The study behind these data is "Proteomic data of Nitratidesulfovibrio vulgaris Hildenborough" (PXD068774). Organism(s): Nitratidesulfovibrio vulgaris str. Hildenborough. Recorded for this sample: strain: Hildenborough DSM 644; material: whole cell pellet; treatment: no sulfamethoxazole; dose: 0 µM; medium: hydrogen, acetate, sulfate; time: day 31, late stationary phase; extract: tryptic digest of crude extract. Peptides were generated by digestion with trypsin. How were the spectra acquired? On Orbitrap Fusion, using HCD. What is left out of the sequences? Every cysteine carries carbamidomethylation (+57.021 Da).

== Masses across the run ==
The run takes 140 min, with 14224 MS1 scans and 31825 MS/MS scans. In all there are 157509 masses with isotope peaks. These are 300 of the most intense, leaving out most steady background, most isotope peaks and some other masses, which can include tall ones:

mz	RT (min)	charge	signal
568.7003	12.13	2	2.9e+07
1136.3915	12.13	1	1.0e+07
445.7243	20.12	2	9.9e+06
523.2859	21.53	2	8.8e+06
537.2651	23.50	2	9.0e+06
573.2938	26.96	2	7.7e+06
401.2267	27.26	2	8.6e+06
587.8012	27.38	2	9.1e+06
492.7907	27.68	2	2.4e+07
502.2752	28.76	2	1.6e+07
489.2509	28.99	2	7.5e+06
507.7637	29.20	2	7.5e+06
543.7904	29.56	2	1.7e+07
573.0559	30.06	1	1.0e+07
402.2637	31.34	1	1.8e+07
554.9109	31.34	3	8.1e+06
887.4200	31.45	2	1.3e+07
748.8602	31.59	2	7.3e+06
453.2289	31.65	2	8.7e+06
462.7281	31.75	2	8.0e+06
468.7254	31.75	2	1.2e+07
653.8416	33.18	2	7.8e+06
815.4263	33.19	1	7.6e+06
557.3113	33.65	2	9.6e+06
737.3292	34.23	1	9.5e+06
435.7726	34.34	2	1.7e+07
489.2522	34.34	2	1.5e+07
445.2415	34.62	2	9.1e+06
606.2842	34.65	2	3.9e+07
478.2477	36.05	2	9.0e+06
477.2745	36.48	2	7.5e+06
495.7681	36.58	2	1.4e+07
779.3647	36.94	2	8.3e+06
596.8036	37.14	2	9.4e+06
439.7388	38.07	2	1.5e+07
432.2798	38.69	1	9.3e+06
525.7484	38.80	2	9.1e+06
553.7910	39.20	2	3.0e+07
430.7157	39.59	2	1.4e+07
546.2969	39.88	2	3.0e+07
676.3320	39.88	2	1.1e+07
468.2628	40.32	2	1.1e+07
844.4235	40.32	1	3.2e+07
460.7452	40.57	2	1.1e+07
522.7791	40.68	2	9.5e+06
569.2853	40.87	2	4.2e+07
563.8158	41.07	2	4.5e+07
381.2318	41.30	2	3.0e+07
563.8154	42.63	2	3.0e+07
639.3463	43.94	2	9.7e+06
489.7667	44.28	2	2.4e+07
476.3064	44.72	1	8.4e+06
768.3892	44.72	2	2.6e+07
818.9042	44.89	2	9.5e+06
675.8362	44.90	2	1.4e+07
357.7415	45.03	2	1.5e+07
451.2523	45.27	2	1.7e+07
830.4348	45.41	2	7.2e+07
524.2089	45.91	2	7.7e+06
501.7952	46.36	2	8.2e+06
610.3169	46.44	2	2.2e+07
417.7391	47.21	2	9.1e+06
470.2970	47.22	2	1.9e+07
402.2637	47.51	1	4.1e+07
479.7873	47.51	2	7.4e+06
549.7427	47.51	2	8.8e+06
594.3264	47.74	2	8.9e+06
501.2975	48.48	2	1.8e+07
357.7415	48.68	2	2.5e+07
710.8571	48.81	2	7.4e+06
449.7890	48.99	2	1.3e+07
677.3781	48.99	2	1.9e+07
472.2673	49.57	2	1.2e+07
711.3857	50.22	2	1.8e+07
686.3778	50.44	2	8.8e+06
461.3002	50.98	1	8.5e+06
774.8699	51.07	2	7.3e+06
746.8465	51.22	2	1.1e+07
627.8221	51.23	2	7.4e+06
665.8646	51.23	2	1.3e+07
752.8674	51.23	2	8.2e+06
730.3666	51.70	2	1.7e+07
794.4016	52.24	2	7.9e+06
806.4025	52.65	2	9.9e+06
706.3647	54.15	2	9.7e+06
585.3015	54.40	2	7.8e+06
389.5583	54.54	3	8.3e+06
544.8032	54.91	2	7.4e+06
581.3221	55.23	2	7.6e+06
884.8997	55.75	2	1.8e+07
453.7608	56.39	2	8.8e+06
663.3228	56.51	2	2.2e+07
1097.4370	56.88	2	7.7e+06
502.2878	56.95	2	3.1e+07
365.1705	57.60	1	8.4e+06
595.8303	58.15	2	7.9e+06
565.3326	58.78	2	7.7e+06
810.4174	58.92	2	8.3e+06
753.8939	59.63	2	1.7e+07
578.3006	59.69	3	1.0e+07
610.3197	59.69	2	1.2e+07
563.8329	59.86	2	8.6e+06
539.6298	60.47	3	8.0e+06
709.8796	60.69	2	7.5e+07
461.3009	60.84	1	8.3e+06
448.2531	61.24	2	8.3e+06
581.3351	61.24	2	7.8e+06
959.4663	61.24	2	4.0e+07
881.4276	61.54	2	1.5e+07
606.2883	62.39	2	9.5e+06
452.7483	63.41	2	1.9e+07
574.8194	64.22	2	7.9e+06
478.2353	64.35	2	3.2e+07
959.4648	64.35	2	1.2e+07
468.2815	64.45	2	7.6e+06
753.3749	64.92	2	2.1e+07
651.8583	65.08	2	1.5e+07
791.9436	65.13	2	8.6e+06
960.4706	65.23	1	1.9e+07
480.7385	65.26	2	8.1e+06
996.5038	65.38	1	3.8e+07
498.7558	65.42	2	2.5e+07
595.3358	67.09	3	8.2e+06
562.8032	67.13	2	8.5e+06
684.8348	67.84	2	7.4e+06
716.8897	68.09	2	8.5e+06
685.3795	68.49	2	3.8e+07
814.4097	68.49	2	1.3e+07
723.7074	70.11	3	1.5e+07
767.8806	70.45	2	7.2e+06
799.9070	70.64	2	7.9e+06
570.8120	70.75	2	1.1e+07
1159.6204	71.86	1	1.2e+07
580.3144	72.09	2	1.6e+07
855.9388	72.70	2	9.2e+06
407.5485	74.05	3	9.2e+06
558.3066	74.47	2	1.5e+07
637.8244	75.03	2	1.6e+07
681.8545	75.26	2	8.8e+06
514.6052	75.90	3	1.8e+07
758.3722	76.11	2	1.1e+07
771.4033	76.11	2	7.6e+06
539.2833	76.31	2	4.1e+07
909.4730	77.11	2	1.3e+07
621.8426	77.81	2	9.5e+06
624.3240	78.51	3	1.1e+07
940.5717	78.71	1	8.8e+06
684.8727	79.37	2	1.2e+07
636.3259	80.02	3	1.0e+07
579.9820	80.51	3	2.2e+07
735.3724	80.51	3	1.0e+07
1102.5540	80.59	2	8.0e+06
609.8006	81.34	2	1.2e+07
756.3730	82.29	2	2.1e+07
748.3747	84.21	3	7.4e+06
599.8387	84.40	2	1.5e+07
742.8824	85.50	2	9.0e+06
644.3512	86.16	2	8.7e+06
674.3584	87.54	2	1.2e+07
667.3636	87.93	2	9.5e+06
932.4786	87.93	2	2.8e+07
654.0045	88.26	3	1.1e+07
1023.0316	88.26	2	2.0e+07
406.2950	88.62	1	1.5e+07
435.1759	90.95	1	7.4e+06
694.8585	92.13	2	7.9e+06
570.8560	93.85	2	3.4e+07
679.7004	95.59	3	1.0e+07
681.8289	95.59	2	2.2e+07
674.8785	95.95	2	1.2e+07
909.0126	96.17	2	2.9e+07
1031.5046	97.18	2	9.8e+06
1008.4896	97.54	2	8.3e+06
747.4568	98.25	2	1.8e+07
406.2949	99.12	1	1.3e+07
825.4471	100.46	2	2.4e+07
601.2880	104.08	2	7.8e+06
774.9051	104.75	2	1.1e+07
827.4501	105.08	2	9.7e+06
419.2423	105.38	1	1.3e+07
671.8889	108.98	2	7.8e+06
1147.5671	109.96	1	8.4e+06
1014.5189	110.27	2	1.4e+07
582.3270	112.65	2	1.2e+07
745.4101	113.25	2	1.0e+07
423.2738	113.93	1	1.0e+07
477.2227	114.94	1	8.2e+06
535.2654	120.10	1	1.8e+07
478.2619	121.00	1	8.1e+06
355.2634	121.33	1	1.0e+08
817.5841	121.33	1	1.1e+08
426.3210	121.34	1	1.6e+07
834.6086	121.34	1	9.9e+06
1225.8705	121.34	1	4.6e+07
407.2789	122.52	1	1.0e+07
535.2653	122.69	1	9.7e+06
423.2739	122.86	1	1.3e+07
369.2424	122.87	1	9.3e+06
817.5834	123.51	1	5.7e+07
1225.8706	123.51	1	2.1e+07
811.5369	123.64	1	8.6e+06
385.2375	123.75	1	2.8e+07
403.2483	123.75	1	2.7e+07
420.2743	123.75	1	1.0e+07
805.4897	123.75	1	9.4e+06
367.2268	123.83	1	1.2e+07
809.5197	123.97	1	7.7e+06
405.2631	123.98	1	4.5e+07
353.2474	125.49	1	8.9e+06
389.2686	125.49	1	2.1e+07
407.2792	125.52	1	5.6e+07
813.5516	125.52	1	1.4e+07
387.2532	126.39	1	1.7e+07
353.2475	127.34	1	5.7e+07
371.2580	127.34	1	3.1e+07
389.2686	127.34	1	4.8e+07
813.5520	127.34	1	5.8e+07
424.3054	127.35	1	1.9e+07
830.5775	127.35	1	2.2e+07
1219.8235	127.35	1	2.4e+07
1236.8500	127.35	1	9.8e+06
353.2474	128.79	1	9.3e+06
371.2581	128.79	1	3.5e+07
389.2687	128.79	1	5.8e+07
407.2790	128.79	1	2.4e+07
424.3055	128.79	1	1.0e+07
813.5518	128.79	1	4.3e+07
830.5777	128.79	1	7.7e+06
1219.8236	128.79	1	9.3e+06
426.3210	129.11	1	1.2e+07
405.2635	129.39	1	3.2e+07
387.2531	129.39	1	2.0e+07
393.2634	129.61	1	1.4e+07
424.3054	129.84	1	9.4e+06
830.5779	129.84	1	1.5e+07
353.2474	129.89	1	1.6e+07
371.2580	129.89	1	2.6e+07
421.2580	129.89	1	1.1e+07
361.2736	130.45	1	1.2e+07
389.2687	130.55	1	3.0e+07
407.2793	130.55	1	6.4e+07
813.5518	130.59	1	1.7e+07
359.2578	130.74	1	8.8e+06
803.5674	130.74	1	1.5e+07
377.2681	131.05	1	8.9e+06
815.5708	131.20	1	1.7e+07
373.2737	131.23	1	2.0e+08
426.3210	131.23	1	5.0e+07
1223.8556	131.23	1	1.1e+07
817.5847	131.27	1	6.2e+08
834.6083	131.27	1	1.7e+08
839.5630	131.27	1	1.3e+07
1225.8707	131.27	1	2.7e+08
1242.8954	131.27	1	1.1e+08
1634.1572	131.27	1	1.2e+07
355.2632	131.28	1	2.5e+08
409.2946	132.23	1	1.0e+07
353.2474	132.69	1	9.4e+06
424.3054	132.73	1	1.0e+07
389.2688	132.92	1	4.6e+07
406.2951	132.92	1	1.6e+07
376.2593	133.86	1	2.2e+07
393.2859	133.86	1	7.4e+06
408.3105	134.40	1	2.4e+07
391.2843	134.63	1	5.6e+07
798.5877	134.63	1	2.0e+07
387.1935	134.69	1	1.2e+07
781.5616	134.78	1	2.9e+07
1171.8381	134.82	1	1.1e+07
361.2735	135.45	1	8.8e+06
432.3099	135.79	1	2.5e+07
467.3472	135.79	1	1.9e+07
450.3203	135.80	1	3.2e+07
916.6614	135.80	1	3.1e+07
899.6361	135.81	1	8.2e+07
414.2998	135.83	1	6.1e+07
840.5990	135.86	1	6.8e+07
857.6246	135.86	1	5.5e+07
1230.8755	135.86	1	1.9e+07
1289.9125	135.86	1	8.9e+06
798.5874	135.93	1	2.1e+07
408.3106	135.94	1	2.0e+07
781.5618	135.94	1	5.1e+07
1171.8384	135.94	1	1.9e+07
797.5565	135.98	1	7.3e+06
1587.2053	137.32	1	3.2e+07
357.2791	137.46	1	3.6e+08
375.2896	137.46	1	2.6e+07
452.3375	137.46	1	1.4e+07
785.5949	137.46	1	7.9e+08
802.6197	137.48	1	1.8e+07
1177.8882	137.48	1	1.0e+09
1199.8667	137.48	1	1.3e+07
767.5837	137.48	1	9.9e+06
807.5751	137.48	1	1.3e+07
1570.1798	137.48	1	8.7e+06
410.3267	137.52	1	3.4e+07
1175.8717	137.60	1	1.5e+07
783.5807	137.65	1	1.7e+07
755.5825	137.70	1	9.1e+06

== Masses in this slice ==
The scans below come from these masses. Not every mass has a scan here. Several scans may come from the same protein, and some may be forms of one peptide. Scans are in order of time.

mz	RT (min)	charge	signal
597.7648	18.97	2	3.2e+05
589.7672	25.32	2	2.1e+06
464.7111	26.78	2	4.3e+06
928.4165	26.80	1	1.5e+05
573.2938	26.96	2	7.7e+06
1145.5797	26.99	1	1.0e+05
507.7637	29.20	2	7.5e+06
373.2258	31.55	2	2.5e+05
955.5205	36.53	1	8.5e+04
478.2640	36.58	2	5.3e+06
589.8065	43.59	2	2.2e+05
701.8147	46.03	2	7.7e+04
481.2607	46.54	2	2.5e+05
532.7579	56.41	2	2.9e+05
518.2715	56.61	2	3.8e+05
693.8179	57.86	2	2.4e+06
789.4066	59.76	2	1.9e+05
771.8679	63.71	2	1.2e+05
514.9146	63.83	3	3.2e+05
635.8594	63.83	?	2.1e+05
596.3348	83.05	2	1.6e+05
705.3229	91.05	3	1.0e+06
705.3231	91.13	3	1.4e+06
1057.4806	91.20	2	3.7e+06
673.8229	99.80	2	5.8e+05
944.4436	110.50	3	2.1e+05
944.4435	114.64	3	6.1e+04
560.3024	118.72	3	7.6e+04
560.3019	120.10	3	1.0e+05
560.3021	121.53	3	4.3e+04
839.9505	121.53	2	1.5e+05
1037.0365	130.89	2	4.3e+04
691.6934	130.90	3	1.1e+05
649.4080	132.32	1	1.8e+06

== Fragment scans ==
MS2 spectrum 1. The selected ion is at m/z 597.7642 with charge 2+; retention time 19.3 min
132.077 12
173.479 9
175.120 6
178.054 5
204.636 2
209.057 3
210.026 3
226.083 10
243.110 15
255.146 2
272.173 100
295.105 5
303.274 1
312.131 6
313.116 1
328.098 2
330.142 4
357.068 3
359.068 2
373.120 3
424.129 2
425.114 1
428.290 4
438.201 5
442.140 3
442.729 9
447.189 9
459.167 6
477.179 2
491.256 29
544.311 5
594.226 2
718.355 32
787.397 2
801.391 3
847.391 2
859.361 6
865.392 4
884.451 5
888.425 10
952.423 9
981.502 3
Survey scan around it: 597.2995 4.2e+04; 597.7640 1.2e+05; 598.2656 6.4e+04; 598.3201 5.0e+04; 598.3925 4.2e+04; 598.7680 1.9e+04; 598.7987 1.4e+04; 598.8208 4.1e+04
Peak annotations:
  175.120 y_1
  226.083 b_2-17
  243.110 b_2
  255.146 y_2-17
  272.173 y_2
  312.131 b_3-18
  313.116 b_3-17
  330.142 b_3
  447.189 internal PAYD
  459.167 b_4-18
  477.179 b_4
  718.355 y_6
  801.391 y_7-64
  859.361 b_8-64
  865.392 y_7
  888.425 y_8-64
  952.423 y_8
Sequence: NQSM[+15.9949]PAYDPR
Confidence: firm, 99%

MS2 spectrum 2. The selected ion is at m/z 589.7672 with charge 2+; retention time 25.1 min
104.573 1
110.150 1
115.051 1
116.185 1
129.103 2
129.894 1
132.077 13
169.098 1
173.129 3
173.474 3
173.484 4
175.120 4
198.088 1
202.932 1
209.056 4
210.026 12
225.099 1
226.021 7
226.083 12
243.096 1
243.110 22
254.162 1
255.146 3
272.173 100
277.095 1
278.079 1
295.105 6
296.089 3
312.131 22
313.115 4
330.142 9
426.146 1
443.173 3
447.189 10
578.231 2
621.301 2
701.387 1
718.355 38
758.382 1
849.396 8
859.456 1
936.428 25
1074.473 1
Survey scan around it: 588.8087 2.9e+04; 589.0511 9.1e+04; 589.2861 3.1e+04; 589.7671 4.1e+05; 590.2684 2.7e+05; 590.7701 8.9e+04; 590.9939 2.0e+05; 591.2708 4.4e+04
Against scan 1, the neutral mass is about 15.99 Da lighter. The peaks in common include that scan's b_2, b_3, y_1, y_2 and y_6. Shifted by that mass: that scan's y_7 to 849.396, y_8 to 936.428.
Peak annotations:
  169.098 internal PA
  175.120 y_1
  225.099 b_2-18
  226.083 b_2-17
  243.110 b_2
  254.162 y_2-18
  255.146 y_2-17
  272.173 y_2
  312.131 b_3-18
  313.115 b_3-17
  330.142 b_3
  443.173 b_4-18
  447.189 internal PAYD
  621.301 y_5
  718.355 y_6
  849.396 y_7
  936.428 y_8
Sequence: NQSMPAYDPR
Confidence: firm, 99%

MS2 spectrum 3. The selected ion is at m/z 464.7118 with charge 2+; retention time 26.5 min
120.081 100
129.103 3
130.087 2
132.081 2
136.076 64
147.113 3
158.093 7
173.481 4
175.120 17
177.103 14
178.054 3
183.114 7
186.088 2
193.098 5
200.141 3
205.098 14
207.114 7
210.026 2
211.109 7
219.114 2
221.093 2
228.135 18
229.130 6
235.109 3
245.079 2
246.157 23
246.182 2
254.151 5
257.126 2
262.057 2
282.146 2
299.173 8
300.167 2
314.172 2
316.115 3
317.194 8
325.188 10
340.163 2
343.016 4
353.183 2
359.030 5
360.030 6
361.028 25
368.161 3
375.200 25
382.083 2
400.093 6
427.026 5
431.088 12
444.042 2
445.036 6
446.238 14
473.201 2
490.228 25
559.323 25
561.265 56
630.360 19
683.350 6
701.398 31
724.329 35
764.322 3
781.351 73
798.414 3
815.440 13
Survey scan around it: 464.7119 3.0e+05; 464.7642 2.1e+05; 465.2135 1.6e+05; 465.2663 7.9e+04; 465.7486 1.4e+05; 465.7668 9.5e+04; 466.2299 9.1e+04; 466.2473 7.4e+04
Peak annotations:
  120.081 imm. F
  136.076 imm. Y
  158.093 y_1-17
  175.120 y_1
  177.103 a_2
  193.098 internal GY-28
  205.098 b_2
  207.114 internal YA-28
  221.093 internal GY
  229.130 y_2-17
  235.109 internal YA
  245.079 internal DE
  246.157 y_2
  316.115 internal ADE
  340.163 a_3
  368.161 b_3
  375.200 y_3
  473.201 y_4-17
  490.228 y_4
  561.265 y_5
  724.329 y_6
  764.322 y_7-17
  781.351 y_7
Sequence: FGYADEAR
Confidence: firm, 99%

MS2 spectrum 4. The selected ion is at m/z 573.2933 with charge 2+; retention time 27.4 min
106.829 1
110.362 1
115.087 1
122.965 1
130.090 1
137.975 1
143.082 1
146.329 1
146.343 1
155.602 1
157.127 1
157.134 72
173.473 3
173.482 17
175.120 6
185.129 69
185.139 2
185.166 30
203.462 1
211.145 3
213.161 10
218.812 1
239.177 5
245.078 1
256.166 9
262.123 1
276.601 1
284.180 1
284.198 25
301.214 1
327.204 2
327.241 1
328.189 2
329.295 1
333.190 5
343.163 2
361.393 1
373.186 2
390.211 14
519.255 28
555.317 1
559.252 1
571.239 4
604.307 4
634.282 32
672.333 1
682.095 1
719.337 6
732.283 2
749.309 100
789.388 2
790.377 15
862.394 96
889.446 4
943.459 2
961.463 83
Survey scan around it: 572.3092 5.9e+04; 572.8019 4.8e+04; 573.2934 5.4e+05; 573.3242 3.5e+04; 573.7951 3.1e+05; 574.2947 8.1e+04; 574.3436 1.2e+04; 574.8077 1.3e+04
Peak annotations:
  157.134 a_2
  175.120 y_1
  185.129 b_2
  185.166 internal IV-28
  213.161 internal IV
  245.078 internal DE
  284.198 b_3
  328.189 internal VID
  333.190 y_3
  373.186 y_4-17
  390.211 y_4
  519.255 y_5
  634.282 y_6
  732.283 y_7-17
  749.309 y_7
  862.394 y_8
  943.459 y_9-18
  961.463 y_9
Sequence: AIVIDDEGGTR
Confidence: firm, 99%

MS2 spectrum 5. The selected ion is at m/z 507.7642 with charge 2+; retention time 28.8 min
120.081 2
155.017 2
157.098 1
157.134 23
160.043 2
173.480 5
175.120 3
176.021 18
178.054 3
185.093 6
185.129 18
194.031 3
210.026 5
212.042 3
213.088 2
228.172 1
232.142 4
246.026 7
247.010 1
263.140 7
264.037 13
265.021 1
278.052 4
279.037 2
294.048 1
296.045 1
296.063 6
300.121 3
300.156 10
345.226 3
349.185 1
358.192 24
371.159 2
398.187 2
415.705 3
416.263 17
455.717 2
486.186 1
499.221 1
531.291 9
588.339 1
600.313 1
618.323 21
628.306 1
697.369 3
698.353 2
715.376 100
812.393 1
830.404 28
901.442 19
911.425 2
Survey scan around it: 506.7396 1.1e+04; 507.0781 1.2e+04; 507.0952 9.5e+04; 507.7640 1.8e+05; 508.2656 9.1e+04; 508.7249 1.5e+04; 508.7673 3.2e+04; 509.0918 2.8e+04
Peak annotations:
  157.098 internal PS-28
  157.134 a_2
  175.120 y_1
  185.093 internal PS
  185.129 b_2
  213.088 internal DP
  232.142 y_2
  300.121 internal DPS
  300.156 b_3
  345.226 y_3
  349.185 y_7-18^2
  358.192 y_7^2
  371.159 internal ADPS
  415.705 y_8^2
  416.263 y_4
  531.291 y_5
  600.313 y_6-18
  618.323 y_6
  697.369 y_7-18
  698.353 y_7-17
  715.376 y_7
  812.393 y_8-18
  830.404 y_8
  901.442 y_9
Sequence: IADPSDALGR
Confidence: firm, 99%

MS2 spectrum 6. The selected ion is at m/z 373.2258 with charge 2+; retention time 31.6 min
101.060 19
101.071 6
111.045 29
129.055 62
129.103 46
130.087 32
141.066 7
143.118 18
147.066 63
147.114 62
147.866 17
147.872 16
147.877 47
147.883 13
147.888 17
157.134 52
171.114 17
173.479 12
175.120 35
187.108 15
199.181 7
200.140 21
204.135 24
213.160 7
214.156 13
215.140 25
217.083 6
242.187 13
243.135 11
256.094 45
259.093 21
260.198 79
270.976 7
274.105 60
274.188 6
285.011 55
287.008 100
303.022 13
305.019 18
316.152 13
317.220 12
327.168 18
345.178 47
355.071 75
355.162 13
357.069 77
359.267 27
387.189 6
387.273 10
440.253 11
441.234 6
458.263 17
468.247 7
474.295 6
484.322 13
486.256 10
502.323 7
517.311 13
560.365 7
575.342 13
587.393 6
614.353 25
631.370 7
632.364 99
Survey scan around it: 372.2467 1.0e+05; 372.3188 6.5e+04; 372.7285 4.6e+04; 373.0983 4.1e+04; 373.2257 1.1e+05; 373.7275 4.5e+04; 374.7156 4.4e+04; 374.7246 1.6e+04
Peak annotations:
  129.103 y_1-18
  130.087 y_1-17
  143.118 a_2
  147.114 y_1
  171.114 b_2
  242.187 y_2-18
  256.094 internal GTD-18
  260.198 y_2
  274.105 internal GTD
  316.152 internal TDV
  359.267 y_3
  387.189 b_4
  458.263 a_5
  468.247 b_5-18
  474.295 y_4
  486.256 b_5
  575.342 y_5
  614.353 y_6-18
  632.364 y_6
Sequence: IGTDVLK
Confidence: firm, 99%

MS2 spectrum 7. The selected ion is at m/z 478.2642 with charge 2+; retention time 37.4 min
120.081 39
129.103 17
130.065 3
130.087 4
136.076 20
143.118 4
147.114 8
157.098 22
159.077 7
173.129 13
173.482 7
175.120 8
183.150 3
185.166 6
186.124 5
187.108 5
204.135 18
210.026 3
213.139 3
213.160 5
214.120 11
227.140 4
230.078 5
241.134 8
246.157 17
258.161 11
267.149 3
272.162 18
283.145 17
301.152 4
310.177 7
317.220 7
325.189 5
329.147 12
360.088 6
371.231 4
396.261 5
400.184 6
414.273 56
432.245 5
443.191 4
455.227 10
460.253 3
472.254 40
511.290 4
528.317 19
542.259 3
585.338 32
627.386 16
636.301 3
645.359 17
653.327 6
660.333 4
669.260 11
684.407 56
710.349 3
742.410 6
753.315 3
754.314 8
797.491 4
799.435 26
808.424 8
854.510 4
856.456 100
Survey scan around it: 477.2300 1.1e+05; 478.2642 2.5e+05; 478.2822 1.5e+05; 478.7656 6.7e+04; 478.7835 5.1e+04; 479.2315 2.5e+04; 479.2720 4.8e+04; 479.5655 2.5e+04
Peak annotations:
  129.103 a_2
  130.087 y_1-17
  147.114 y_1
  157.098 b_2
  186.124 a_3
  187.108 y_2-17
  204.135 y_2
  214.120 b_3
  230.078 internal GGD
  301.152 a_4
  317.220 y_3
  325.189 internal NPL
  329.147 b_4
  396.261 y_4-18
  414.273 y_4
  511.290 y_5-17
  528.317 y_5
  542.259 b_6
  627.386 y_6
  742.410 y_7
  799.435 y_8
  856.456 y_9
Sequence: VGGDVNPLGK
Confidence: firm, 99%

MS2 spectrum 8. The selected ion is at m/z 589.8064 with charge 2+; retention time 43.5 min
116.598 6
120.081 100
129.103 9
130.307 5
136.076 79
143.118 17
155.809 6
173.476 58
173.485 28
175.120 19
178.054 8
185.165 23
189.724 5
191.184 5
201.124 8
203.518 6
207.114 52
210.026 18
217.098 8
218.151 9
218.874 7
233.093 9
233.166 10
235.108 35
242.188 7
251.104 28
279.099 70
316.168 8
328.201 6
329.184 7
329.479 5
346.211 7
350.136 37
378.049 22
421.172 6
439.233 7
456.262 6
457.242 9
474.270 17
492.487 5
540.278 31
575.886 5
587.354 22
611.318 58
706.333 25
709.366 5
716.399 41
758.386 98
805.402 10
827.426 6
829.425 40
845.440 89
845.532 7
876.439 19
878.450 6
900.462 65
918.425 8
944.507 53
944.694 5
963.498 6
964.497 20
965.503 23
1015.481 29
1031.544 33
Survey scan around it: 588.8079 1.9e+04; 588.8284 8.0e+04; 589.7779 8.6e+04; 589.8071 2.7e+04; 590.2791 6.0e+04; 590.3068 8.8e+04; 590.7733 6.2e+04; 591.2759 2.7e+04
Peak annotations:
  120.081 imm. F
  129.103 y_1-18
  201.124 y_2-17
  207.114 a_2
  217.098 b_2-18
  218.151 y_2
  235.108 b_2
  316.168 b_3-18
  328.201 y_3-18
  329.184 y_3-17
  346.211 y_3
  456.262 y_4-18
  457.242 y_4-17
  474.270 y_4
  587.354 y_5
  716.399 y_6
  827.426 y_7-18
  845.440 y_7
  944.507 y_8
  1015.481 b_9-17
  1031.544 y_9
Sequence: FSVEELQQAK
Confidence: firm, 99%

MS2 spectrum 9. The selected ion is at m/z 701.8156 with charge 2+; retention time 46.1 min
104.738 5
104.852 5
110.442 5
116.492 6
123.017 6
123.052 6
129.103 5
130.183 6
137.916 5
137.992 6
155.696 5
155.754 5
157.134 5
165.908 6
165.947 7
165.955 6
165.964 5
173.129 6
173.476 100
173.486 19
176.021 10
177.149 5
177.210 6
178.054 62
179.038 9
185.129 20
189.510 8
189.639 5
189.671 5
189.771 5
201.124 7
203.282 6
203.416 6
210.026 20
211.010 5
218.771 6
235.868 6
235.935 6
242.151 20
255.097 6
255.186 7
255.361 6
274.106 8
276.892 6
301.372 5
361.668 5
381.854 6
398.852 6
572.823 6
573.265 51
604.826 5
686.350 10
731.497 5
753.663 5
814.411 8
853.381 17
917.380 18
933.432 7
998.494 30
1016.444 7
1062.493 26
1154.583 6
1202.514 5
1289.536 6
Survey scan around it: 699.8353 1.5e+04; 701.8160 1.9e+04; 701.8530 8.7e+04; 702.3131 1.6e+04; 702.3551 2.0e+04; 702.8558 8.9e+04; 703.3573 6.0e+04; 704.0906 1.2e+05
Peak annotations:
  129.103 y_1-18
  173.129 a_2
  201.124 b_2
  853.381 y_7-64
  917.380 y_7
  1016.444 y_8
  1202.514 y_10
  1289.536 y_11
Sequence: ISGEVMAEYM[+15.9949]EK
Confidence: tentative, 55%
Could also be: ISGEVM[+15.9949]AEYMEK (speculative, 35%)
The peaks do not settle the modification site.

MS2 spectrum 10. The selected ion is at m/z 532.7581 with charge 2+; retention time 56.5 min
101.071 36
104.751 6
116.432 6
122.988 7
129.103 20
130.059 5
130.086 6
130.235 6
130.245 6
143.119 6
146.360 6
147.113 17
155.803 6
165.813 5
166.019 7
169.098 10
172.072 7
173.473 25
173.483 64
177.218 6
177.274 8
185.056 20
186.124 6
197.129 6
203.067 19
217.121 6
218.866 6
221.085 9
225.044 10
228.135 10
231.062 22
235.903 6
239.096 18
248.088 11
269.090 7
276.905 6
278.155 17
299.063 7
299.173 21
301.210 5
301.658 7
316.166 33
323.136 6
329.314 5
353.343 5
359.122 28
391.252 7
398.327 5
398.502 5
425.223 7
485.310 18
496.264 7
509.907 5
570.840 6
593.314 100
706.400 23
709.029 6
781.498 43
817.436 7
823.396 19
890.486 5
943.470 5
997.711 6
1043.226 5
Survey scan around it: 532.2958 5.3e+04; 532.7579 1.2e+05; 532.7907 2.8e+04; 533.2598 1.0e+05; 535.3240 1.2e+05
Peak annotations:
  101.071 imm. Q
  129.103 y_1-18
  130.086 y_1-17
  147.113 y_1
  203.067 a_2
  231.062 b_2
  278.155 y_2
  316.166 internal PAF
  359.122 b_3
  425.223 y_3
  496.264 y_4
  593.314 y_5
  706.400 y_6
  817.436 y_7-17
Sequence: DDQLPAFMK
Confidence: firm, 99%

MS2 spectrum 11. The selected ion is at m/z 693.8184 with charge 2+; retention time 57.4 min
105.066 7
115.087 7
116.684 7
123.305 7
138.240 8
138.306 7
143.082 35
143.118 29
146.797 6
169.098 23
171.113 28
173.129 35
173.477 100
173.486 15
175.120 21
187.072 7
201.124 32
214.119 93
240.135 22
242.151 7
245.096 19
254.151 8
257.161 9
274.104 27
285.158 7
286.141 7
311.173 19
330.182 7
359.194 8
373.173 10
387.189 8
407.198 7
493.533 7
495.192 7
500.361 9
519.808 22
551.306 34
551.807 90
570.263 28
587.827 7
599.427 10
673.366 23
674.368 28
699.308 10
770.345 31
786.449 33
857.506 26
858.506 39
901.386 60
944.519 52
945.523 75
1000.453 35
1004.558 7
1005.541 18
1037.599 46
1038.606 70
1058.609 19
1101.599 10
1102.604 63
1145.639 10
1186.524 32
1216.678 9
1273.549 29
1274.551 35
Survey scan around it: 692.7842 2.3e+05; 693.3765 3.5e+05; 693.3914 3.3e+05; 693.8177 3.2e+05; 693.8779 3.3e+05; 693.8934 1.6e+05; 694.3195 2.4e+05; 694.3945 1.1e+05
Peak annotations:
  173.129 a_2
  201.124 b_2
  240.135 b_3-18
  274.104 internal SGE
  286.141 internal GEV
  359.194 a_4
  373.173 internal SGEV
  387.189 b_4
  407.198 y_3
  495.192 internal MAEY
  570.263 y_4
  699.308 y_5
  770.345 y_6
  901.386 y_7
  1000.453 y_8
  1186.524 y_10
  1273.549 y_11
  1274.551 y_11 13C
Sequence: ISGEVMAEYMEK
Confidence: firm, 99%
Probably mixed in: AAAAPM[+15.9949]EEVIVLR/2 at m/z 693.38, with b_2 143.082, y_1 175.120, b_3 214.119, b_4 285.158, y_4 500.361, y_5 599.427, y_9 1101.599

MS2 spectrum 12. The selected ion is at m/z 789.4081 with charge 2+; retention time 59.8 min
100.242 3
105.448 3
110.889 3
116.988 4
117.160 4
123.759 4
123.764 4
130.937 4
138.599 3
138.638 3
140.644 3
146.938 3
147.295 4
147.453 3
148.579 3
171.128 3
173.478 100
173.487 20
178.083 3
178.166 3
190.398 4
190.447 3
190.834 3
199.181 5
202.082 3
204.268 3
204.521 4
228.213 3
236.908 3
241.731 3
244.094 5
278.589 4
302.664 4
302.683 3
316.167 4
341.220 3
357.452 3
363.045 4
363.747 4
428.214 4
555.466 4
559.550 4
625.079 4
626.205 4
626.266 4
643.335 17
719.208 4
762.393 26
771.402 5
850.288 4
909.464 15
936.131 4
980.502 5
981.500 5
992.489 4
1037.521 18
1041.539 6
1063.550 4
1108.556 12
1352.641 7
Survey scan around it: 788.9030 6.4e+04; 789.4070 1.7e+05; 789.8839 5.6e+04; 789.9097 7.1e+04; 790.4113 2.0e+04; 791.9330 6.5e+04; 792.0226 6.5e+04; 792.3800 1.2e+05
Peak annotations:
  199.181 a_2
  316.167 internal AFP
  341.220 b_3
  428.214 internal INEA
  762.393 y_6
  909.464 y_7
  980.502 y_8
  981.500 y_8 13C
  1037.521 y_9
  1108.556 y_10
Sequence: IINEAGAFPTQNFR
Confidence: good, 90%

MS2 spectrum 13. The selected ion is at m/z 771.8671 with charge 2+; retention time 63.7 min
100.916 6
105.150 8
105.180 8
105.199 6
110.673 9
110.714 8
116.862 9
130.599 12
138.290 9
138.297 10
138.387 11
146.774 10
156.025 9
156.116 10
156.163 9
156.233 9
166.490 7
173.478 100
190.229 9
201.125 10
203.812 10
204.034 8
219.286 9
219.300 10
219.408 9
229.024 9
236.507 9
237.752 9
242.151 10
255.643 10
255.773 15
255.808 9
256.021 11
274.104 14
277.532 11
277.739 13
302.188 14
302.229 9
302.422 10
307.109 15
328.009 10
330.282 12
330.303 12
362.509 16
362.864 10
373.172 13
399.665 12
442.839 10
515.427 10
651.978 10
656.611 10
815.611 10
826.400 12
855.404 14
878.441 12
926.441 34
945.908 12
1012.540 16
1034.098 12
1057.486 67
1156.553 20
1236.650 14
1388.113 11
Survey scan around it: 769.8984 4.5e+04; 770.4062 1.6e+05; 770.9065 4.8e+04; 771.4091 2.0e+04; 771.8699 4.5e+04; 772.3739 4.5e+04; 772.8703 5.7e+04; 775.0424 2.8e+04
Relative to scan 11, this peptide measures about 156.10 Da heavier. Recurring here: scan 11's b_2. Shifted by that mass: scan 11's y_5 to 855.404 (y_6 here), y_6 to 926.441 (y_7 here), y_7 to 1057.486 (y_8 here), y_8 to 1156.553 (y_9 here).
Peak annotations:
  201.125 b_2
  855.404 y_6
  926.441 y_7
  1057.486 y_8
  1156.553 y_9
Sequence: ISGEVMAEYMEKR
Confidence: good, 90%

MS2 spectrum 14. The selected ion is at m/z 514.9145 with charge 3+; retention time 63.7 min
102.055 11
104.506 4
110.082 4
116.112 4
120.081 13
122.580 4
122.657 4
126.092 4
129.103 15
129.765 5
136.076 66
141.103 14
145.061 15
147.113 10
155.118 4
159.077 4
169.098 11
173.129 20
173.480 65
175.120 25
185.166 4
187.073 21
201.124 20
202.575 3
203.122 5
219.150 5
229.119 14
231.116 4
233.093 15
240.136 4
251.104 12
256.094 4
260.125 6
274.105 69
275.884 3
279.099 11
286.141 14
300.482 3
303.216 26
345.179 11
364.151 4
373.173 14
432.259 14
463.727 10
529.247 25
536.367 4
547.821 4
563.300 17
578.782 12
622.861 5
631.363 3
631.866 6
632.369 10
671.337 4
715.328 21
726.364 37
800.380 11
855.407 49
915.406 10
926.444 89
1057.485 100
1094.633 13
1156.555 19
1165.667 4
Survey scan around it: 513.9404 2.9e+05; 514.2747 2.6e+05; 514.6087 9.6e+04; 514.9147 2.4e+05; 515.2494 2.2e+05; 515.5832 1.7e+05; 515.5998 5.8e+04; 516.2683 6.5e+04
Same neutral mass as scan 13, in a different charge state and at about the same time. Recurring here: scan 13's b_2, y_6, y_7, y_8 and y_9.
Peak annotations:
  102.055 imm. E
  136.076 imm. Y
  145.061 internal SG
  159.077 internal GE-28
  173.129 a_2
  175.120 y_1
  187.073 internal GE
  201.124 b_2
  203.122 internal VM-28
  229.119 internal EV
  231.116 internal VM
  240.136 b_3-18
  256.094 internal SGE-18
  274.105 internal SGE
  286.141 internal GEV
  303.216 y_2
  364.151 internal AEY
  373.173 internal SGEV
  432.259 y_3
  463.727 y_7^2
  529.247 y_8^2
  563.300 y_4
  578.782 y_9^2
  715.328 y_12^2
  726.364 y_5
  855.407 y_6
  926.444 y_7
  1057.485 y_8
  1156.555 y_9
Sequence: ISGEVMAEYMEKR
Confidence: firm, 99%

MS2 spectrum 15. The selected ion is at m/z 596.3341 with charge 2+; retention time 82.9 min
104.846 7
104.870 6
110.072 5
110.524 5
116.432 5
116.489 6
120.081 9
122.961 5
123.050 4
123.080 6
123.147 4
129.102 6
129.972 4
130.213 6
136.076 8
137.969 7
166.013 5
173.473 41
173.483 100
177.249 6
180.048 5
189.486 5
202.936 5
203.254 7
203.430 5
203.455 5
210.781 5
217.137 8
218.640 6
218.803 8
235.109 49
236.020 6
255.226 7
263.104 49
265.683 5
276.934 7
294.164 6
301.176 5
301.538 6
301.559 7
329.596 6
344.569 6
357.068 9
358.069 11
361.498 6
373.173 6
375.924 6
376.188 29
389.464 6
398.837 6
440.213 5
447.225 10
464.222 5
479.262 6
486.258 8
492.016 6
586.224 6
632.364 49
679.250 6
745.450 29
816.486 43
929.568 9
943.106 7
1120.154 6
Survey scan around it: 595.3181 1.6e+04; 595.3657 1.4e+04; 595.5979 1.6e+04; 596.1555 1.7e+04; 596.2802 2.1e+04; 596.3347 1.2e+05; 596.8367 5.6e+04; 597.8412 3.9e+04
Peak annotations:
  120.081 imm. F
  129.102 y_1-18
  235.109 a_2
  263.104 b_2
  373.173 internal GTDV
  376.188 b_3
  447.225 b_4
  632.364 y_6
  745.450 y_7
  816.486 y_8
  929.568 y_9
Sequence: DFIAIGTDVLK
Confidence: fair, 75%

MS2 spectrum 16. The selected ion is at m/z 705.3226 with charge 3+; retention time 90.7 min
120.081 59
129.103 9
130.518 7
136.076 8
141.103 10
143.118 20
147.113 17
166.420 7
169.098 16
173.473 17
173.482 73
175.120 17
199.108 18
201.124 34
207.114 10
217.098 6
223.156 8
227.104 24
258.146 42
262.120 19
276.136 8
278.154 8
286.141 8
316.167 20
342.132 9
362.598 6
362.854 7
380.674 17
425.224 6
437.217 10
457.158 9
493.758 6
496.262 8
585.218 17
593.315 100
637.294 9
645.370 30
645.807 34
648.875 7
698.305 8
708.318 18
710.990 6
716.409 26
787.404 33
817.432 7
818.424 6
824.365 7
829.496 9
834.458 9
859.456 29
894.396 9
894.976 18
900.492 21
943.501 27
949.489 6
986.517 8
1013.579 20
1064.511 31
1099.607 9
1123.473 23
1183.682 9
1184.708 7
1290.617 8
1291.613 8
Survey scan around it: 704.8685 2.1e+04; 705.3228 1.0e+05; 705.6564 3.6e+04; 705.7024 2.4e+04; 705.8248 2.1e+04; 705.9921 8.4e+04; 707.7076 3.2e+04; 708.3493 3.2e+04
Against scan 10, the neutral mass is about 1049.44 Da heavier. Shared peaks include scan 10's y_1, y_2, y_3, y_4 and y_5.
Peak annotations:
  120.081 imm. F
  129.103 y_1-18
  147.113 y_1
  262.120 b_2
  276.136 internal AGF
  278.154 y_2
  316.167 internal PAF
  342.132 internal PED
  425.224 y_3
  457.158 internal PEDD
  496.262 y_4
  585.218 internal PEDDQ
  593.315 y_5
  637.294 y_11-17^2
  645.807 y_11^2
  698.305 internal PEDDQL
  817.432 y_7-17
  824.365 b_8
  834.458 y_7
  949.489 y_8
  1064.511 y_9
  1290.617 y_11
  1291.613 y_11 13C
Sequence: FNADAGFTPEDDQLPAFMK
Confidence: firm, 99%

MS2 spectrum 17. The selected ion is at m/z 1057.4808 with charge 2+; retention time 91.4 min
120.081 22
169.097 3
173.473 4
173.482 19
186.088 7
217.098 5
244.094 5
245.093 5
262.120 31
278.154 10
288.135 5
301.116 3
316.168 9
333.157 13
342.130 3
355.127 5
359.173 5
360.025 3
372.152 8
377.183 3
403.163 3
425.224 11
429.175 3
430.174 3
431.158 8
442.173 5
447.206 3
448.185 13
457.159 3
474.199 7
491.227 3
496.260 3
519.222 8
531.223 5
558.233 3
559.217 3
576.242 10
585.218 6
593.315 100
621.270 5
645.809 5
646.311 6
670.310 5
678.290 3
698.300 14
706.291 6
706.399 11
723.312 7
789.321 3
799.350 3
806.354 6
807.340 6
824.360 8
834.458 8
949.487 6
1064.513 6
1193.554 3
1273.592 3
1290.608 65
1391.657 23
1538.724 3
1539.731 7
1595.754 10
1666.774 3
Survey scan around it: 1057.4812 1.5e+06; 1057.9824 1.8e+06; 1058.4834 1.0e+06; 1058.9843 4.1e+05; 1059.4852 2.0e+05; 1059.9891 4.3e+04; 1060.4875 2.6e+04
Same neutral mass as scan 16, at another charge. Recurring here: that scan's y_3, y_4, y_5, y_7, y_8, y_9, y_11 and y_11^2.
Peak annotations:
  120.081 imm. F
  169.097 internal PA
  186.088 internal NA
  244.094 internal DQ
  245.093 b_2-17
  262.120 b_2
  278.154 y_2
  301.116 internal NAD
  316.168 internal PAF
  333.157 b_3
  342.130 internal PED
  372.152 internal NADA
  377.183 internal AGFT
  425.224 y_3
  430.174 b_4-18
  431.158 b_4-17
  447.206 internal PAFM
  448.185 b_4
  457.159 internal PEDD
  491.227 a_5
  496.260 y_4
  519.222 b_5
  558.233 b_6-18
  559.217 b_6-17
  576.242 b_6
  585.218 internal PEDDQ
  593.315 y_5
  645.809 y_11^2
  646.311 y_11^2 13C
  698.300 internal PEDDQL
  706.291 b_7-17
  706.399 y_6
  723.312 b_7
  806.354 b_8-18
  807.340 b_8-17
  824.360 b_8
  834.458 y_7
  949.487 y_8
  1064.513 y_9
  1193.554 y_10
  1273.592 y_11-17
  1290.608 y_11
  1391.657 y_12
  1538.724 y_13
  1595.754 y_14
  1666.774 y_15
Sequence: FNADAGFTPEDDQLPAFMK
Confidence: firm, 99%

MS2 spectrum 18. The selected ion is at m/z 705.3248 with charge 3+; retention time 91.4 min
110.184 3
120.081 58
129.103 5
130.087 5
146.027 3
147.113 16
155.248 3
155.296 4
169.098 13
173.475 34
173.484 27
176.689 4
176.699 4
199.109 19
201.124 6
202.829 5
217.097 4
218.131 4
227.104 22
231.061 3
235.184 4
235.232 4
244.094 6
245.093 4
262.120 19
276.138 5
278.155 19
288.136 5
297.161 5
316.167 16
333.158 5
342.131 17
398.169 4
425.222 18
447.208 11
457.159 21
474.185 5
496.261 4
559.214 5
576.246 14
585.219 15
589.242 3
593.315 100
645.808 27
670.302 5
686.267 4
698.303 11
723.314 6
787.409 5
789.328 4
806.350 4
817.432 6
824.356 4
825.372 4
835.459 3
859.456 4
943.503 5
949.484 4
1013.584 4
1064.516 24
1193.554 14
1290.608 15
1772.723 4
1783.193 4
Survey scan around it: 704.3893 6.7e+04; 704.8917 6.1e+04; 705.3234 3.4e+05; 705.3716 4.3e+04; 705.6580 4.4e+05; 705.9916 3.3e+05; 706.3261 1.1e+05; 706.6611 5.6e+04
The same neutral mass as scan 17, at another charge and at about the same time. Shared peaks include that scan's y_3, y_4, y_5, y_8, y_9, y_10, y_11 and y_11^2.
Peak annotations:
  120.081 imm. F
  129.103 y_1-18
  130.087 y_1-17
  147.113 y_1
  169.098 internal PA
  199.109 internal TP
  227.104 internal PE
  231.061 internal DD
  244.094 internal DQ
  245.093 b_2-17
  262.120 b_2
  278.155 y_2
  297.161 y_5^2
  316.167 internal PAF
  333.158 b_3
  342.131 internal PED
  425.222 y_3
  447.208 internal PAFM
  457.159 internal PEDD
  496.261 y_4
  559.214 b_6-17
  576.246 b_6
  585.219 internal PEDDQ
  593.315 y_5
  645.808 y_11^2
  698.303 internal PEDDQL
  723.314 b_7
  806.350 b_8-18
  817.432 y_7-17
  824.356 b_8
  949.484 y_8
  1064.516 y_9
  1193.554 y_10
  1290.608 y_11
Sequence: FNADAGFTPEDDQLPAFMK
Confidence: firm, 99%

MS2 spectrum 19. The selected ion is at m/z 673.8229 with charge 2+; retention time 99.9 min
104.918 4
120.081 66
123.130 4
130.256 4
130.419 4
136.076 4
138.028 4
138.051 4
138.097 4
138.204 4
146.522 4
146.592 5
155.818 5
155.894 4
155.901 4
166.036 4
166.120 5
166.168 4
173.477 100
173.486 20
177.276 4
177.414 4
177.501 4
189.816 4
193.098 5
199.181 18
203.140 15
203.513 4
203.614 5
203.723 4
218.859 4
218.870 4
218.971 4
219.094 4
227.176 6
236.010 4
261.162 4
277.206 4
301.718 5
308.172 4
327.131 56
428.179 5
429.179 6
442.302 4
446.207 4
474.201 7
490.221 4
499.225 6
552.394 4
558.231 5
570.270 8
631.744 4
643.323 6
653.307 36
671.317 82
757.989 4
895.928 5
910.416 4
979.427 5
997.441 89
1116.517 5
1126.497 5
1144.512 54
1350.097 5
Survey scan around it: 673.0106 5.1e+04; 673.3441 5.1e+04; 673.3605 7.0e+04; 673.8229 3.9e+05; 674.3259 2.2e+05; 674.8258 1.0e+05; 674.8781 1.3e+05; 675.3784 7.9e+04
Peak annotations:
  120.081 imm. F
  203.140 y_2
  261.162 internal FI
  308.172 b_3
  327.131 internal PND
  428.179 internal TPND
  474.201 internal PNDF
  490.221 b_9-18^2
  499.225 b_9^2
  570.270 b_5
  643.323 a_6
  653.307 b_6-18
  671.317 b_6
  979.427 b_9-18
  997.441 b_9
  1116.517 a_10
  1126.497 b_10-18
  1144.512 b_10
Sequence: HGIDFTPNDFIA
Confidence: fair, 80%

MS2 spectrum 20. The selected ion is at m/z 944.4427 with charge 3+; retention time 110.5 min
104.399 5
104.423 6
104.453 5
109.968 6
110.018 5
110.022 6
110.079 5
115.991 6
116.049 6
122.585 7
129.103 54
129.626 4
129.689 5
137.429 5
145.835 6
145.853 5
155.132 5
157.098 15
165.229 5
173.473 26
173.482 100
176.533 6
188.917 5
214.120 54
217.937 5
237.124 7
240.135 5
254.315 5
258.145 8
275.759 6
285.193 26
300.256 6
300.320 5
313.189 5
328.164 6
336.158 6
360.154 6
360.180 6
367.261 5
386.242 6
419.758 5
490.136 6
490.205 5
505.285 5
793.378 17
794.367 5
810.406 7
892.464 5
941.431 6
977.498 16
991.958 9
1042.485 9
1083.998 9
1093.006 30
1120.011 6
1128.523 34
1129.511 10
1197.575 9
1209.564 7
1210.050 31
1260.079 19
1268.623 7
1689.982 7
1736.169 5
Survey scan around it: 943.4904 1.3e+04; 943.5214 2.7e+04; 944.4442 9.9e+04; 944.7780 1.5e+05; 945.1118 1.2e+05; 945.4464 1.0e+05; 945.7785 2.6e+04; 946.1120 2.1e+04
Peak annotations:
  129.103 a_2
  157.098 b_2
  214.120 b_3
  240.135 internal GVT-18
  258.145 internal GVT
  285.193 a_4
  313.189 b_4
  336.158 internal TYA
  505.285 y_4
  793.378 y_6
  977.498 y_8
  1083.998 y_20-17^2
  1197.575 y_10
  1209.564 y_22^2
  1260.079 y_23^2
  1268.623 y_11
Sequence: GVGVTYATTTMGADHTAGYAICQNMLK
Confidence: good, 90%

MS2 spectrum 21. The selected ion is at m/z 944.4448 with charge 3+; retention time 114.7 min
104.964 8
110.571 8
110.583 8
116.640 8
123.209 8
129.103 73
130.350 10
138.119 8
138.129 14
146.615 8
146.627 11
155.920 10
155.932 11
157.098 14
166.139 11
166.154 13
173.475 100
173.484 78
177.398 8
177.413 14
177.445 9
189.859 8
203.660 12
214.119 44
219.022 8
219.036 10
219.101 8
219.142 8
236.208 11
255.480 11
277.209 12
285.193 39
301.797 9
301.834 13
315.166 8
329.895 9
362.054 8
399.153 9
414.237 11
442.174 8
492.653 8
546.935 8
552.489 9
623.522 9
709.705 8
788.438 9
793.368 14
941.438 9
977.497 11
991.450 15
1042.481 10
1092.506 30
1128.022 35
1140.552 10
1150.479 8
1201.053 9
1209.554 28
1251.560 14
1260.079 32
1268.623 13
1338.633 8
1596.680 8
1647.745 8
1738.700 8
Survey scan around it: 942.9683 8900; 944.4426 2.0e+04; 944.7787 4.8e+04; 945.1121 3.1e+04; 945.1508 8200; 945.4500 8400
Same precursor as scan 20, but 4 min later. The peaks in common include scan 20's b_2, b_3, y_6, y_8, y_11, y_22^2 and y_23^2.
Peak annotations:
  129.103 a_2
  157.098 b_2
  214.119 b_3
  414.237 b_5
  793.368 y_6
  977.497 y_8
  991.450 y_18^2
  1092.506 y_20^2
  1128.022 y_21^2
  1140.552 y_9
  1201.053 y_22-17^2
  1209.554 y_22^2
  1251.560 y_23-17^2
  1260.079 y_23^2
  1268.623 y_11
Sequence: GVGVTYATTTMGADHTAGYAICQNMLK
Confidence: good, 90%

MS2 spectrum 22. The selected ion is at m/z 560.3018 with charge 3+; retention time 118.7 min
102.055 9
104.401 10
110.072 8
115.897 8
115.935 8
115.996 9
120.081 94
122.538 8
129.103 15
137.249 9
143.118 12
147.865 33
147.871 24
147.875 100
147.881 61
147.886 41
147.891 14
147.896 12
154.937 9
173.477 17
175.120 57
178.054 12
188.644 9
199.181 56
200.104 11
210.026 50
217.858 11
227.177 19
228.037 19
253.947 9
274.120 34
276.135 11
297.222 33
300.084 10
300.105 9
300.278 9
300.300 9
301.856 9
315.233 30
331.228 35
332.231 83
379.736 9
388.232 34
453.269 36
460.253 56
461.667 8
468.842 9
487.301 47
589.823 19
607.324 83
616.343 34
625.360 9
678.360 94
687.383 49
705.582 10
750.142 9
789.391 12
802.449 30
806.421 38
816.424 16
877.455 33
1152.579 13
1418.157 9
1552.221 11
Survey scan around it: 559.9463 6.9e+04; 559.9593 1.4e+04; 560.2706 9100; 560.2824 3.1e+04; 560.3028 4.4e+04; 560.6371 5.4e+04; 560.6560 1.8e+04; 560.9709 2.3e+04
Peak annotations:
  120.081 imm. F
  175.120 y_1
  199.181 a_2
  227.177 b_2
  276.135 internal GFA
  460.253 y_4
  607.324 y_5
  678.360 y_6
  789.391 y_7-17
  802.449 b_9
  806.421 y_7
  877.455 y_8
  1152.579 y_11
Sequence: IIGSGVGFAAQAFGIDR
Confidence: firm, 99%
Probably mixed in: DWGKFDIEAEVVNR/3 at m/z 559.95, with y_3 388.232, y_4 487.301, y_5 616.343, y_6 687.383, y_7 816.424

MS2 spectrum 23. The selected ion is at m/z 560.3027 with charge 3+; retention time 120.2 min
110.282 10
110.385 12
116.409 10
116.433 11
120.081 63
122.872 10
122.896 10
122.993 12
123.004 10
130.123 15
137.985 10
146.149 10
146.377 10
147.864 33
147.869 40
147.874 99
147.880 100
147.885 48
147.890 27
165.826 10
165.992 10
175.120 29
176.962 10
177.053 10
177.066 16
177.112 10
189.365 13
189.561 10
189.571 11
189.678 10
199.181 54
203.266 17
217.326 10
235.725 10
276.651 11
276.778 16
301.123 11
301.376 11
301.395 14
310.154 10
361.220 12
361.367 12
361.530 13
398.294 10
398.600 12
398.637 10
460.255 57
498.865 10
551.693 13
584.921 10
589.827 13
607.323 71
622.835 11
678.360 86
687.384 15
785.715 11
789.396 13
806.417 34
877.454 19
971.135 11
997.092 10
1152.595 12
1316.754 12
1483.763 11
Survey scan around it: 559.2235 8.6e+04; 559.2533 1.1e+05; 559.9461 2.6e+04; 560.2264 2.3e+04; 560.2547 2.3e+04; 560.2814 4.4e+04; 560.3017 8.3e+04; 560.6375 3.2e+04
The same precursor as scan 22, but 2 min later. Shared peaks include scan 22's y_1, y_4, y_5, y_6, y_7, y_8 and y_11.
Peak annotations:
  120.081 imm. F
  175.120 y_1
  199.181 a_2
  460.255 y_4
  607.323 y_5
  678.360 y_6
  789.396 y_7-17
  806.417 y_7
  877.454 y_8
  1152.595 y_11
Sequence: IIGSGVGFAAQAFGIDR
Confidence: good, 90%

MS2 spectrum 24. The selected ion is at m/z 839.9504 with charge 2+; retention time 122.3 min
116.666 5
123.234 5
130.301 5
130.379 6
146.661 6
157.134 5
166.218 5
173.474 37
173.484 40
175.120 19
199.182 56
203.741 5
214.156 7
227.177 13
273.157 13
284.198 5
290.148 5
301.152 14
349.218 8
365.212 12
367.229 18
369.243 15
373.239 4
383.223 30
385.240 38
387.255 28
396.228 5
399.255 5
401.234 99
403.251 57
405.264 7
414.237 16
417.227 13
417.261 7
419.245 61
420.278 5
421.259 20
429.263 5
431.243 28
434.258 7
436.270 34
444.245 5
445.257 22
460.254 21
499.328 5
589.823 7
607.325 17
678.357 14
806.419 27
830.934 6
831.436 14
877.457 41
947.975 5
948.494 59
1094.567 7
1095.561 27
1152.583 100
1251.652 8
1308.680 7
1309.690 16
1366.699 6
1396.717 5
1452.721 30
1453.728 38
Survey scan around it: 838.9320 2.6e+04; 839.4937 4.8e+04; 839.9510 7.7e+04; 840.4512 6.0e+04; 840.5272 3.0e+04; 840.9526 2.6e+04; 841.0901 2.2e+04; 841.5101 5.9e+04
Same neutral mass as scan 23, in a different charge state, but 2 min later. The peaks in common include scan 23's y_1, y_4, y_5, y_6, y_7, y_8 and y_11.
Peak annotations:
  175.120 y_1
  199.182 a_2
  227.177 b_2
  284.198 b_3
  290.148 y_2
  301.152 internal GSGV
  460.254 y_4
  607.325 y_5
  678.357 y_6
  806.419 y_7
  831.436 precursor-17^2
  877.457 y_8
  948.494 y_9
  1095.561 y_10
  1152.583 y_11
  1251.652 y_12
  1308.680 y_13
  1452.721 y_15
  1453.728 y_15 13C
Sequence: IIGSGVGFAAQAFGIDR
Confidence: firm, 99%

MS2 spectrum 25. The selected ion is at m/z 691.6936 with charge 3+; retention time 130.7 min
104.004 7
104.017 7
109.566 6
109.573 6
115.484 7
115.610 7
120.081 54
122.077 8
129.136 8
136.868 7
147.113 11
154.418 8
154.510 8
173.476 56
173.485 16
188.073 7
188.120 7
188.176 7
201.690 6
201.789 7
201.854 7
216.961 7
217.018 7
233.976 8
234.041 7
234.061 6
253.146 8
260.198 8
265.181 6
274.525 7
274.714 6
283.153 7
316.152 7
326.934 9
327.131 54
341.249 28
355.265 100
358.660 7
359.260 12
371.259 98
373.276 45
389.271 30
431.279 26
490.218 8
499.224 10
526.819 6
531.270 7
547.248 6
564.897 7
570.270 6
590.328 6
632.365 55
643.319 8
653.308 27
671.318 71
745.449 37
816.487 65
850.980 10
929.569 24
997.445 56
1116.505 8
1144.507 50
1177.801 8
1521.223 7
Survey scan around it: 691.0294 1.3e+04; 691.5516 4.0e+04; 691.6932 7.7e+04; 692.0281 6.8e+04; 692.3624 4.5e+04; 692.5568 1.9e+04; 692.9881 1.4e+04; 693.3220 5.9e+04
Relative to scan 6, this peptide measures about 1327.62 Da heavier. Shared peaks include that scan's y_1, y_2 and y_6.
Peak annotations:
  120.081 imm. F
  147.113 y_1
  260.198 y_2
  316.152 internal TDV
  327.131 internal PND
  490.218 b_9-18^2
  499.224 b_9^2
  570.270 b_5
  632.365 y_6
  643.319 a_6
  653.308 b_6-18
  671.318 b_6
  745.449 y_7
  816.487 y_8
  929.569 y_9
  997.445 b_9
  1144.507 b_10
Sequence: HGIDFTPNDFIAIGTDVLK
Confidence: firm, 99%

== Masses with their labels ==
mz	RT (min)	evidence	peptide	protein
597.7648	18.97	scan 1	NQSM[+15.9949]PAYDPR	aor
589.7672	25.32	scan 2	NQSMPAYDPR	aor
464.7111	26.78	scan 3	FGYADEAR	aor
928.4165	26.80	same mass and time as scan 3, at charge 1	FGYADEAR	aor
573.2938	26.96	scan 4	AIVIDDEGGTR	aor
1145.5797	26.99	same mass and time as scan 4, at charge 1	AIVIDDEGGTR	aor
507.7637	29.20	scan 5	IADPSDALGR	aor
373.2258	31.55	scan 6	IGTDVLK	aor
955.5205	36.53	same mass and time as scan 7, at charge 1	VGGDVNPLGK	aor
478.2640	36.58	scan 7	VGGDVNPLGK	aor
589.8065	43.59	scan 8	FSVEELQQAK	aor
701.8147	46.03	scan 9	ISGEVMAEYM[+15.9949]EK (site uncertain)	aor
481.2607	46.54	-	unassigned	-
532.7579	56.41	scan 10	DDQLPAFMK	aor
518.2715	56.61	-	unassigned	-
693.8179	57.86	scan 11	ISGEVMAEYMEK	aor
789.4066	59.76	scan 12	IINEAGAFPTQNFR	aor
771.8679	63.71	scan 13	ISGEVMAEYMEKR	aor
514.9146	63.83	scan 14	ISGEVMAEYMEKR	aor
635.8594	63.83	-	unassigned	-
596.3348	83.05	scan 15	DFIAIGTDVLK (uncertain)	aor, if the peptide is right
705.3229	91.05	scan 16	FNADAGFTPEDDQLPAFMK	aor
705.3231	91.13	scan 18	FNADAGFTPEDDQLPAFMK	aor
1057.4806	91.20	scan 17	FNADAGFTPEDDQLPAFMK	aor
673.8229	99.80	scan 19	HGIDFTPNDFIA (uncertain)	aor, if the peptide is right
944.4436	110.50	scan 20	GVGVTYATTTMGADHTAGYAICQNMLK	aor
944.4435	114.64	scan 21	GVGVTYATTTMGADHTAGYAICQNMLK	aor
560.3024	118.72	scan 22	IIGSGVGFAAQAFGIDR	aor
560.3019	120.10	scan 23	IIGSGVGFAAQAFGIDR	aor
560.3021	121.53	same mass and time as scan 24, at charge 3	IIGSGVGFAAQAFGIDR	aor
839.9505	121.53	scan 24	IIGSGVGFAAQAFGIDR	aor
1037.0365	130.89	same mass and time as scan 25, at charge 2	HGIDFTPNDFIAIGTDVLK	aor
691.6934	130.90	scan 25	HGIDFTPNDFIAIGTDVLK	aor
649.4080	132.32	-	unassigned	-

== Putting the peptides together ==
- Scans 1, 2, 3, 4, 5, 6, 7, 8, 9, 10, 11, 12, 13, 14, 16, 17, 18, 20, 21, 22, 23, 24 and 25: 15 peptides of Aldehyde:ferredoxin oxidoreductase, tungsten-containing (aor, Q72CV4). These scans cover residues 200-218, 251-264, 274-286, 383-409, 415-424, 428-464, 512-530, 535-553 and 566-575 of its 576 residues. Scans 15 and 19 may belong here too.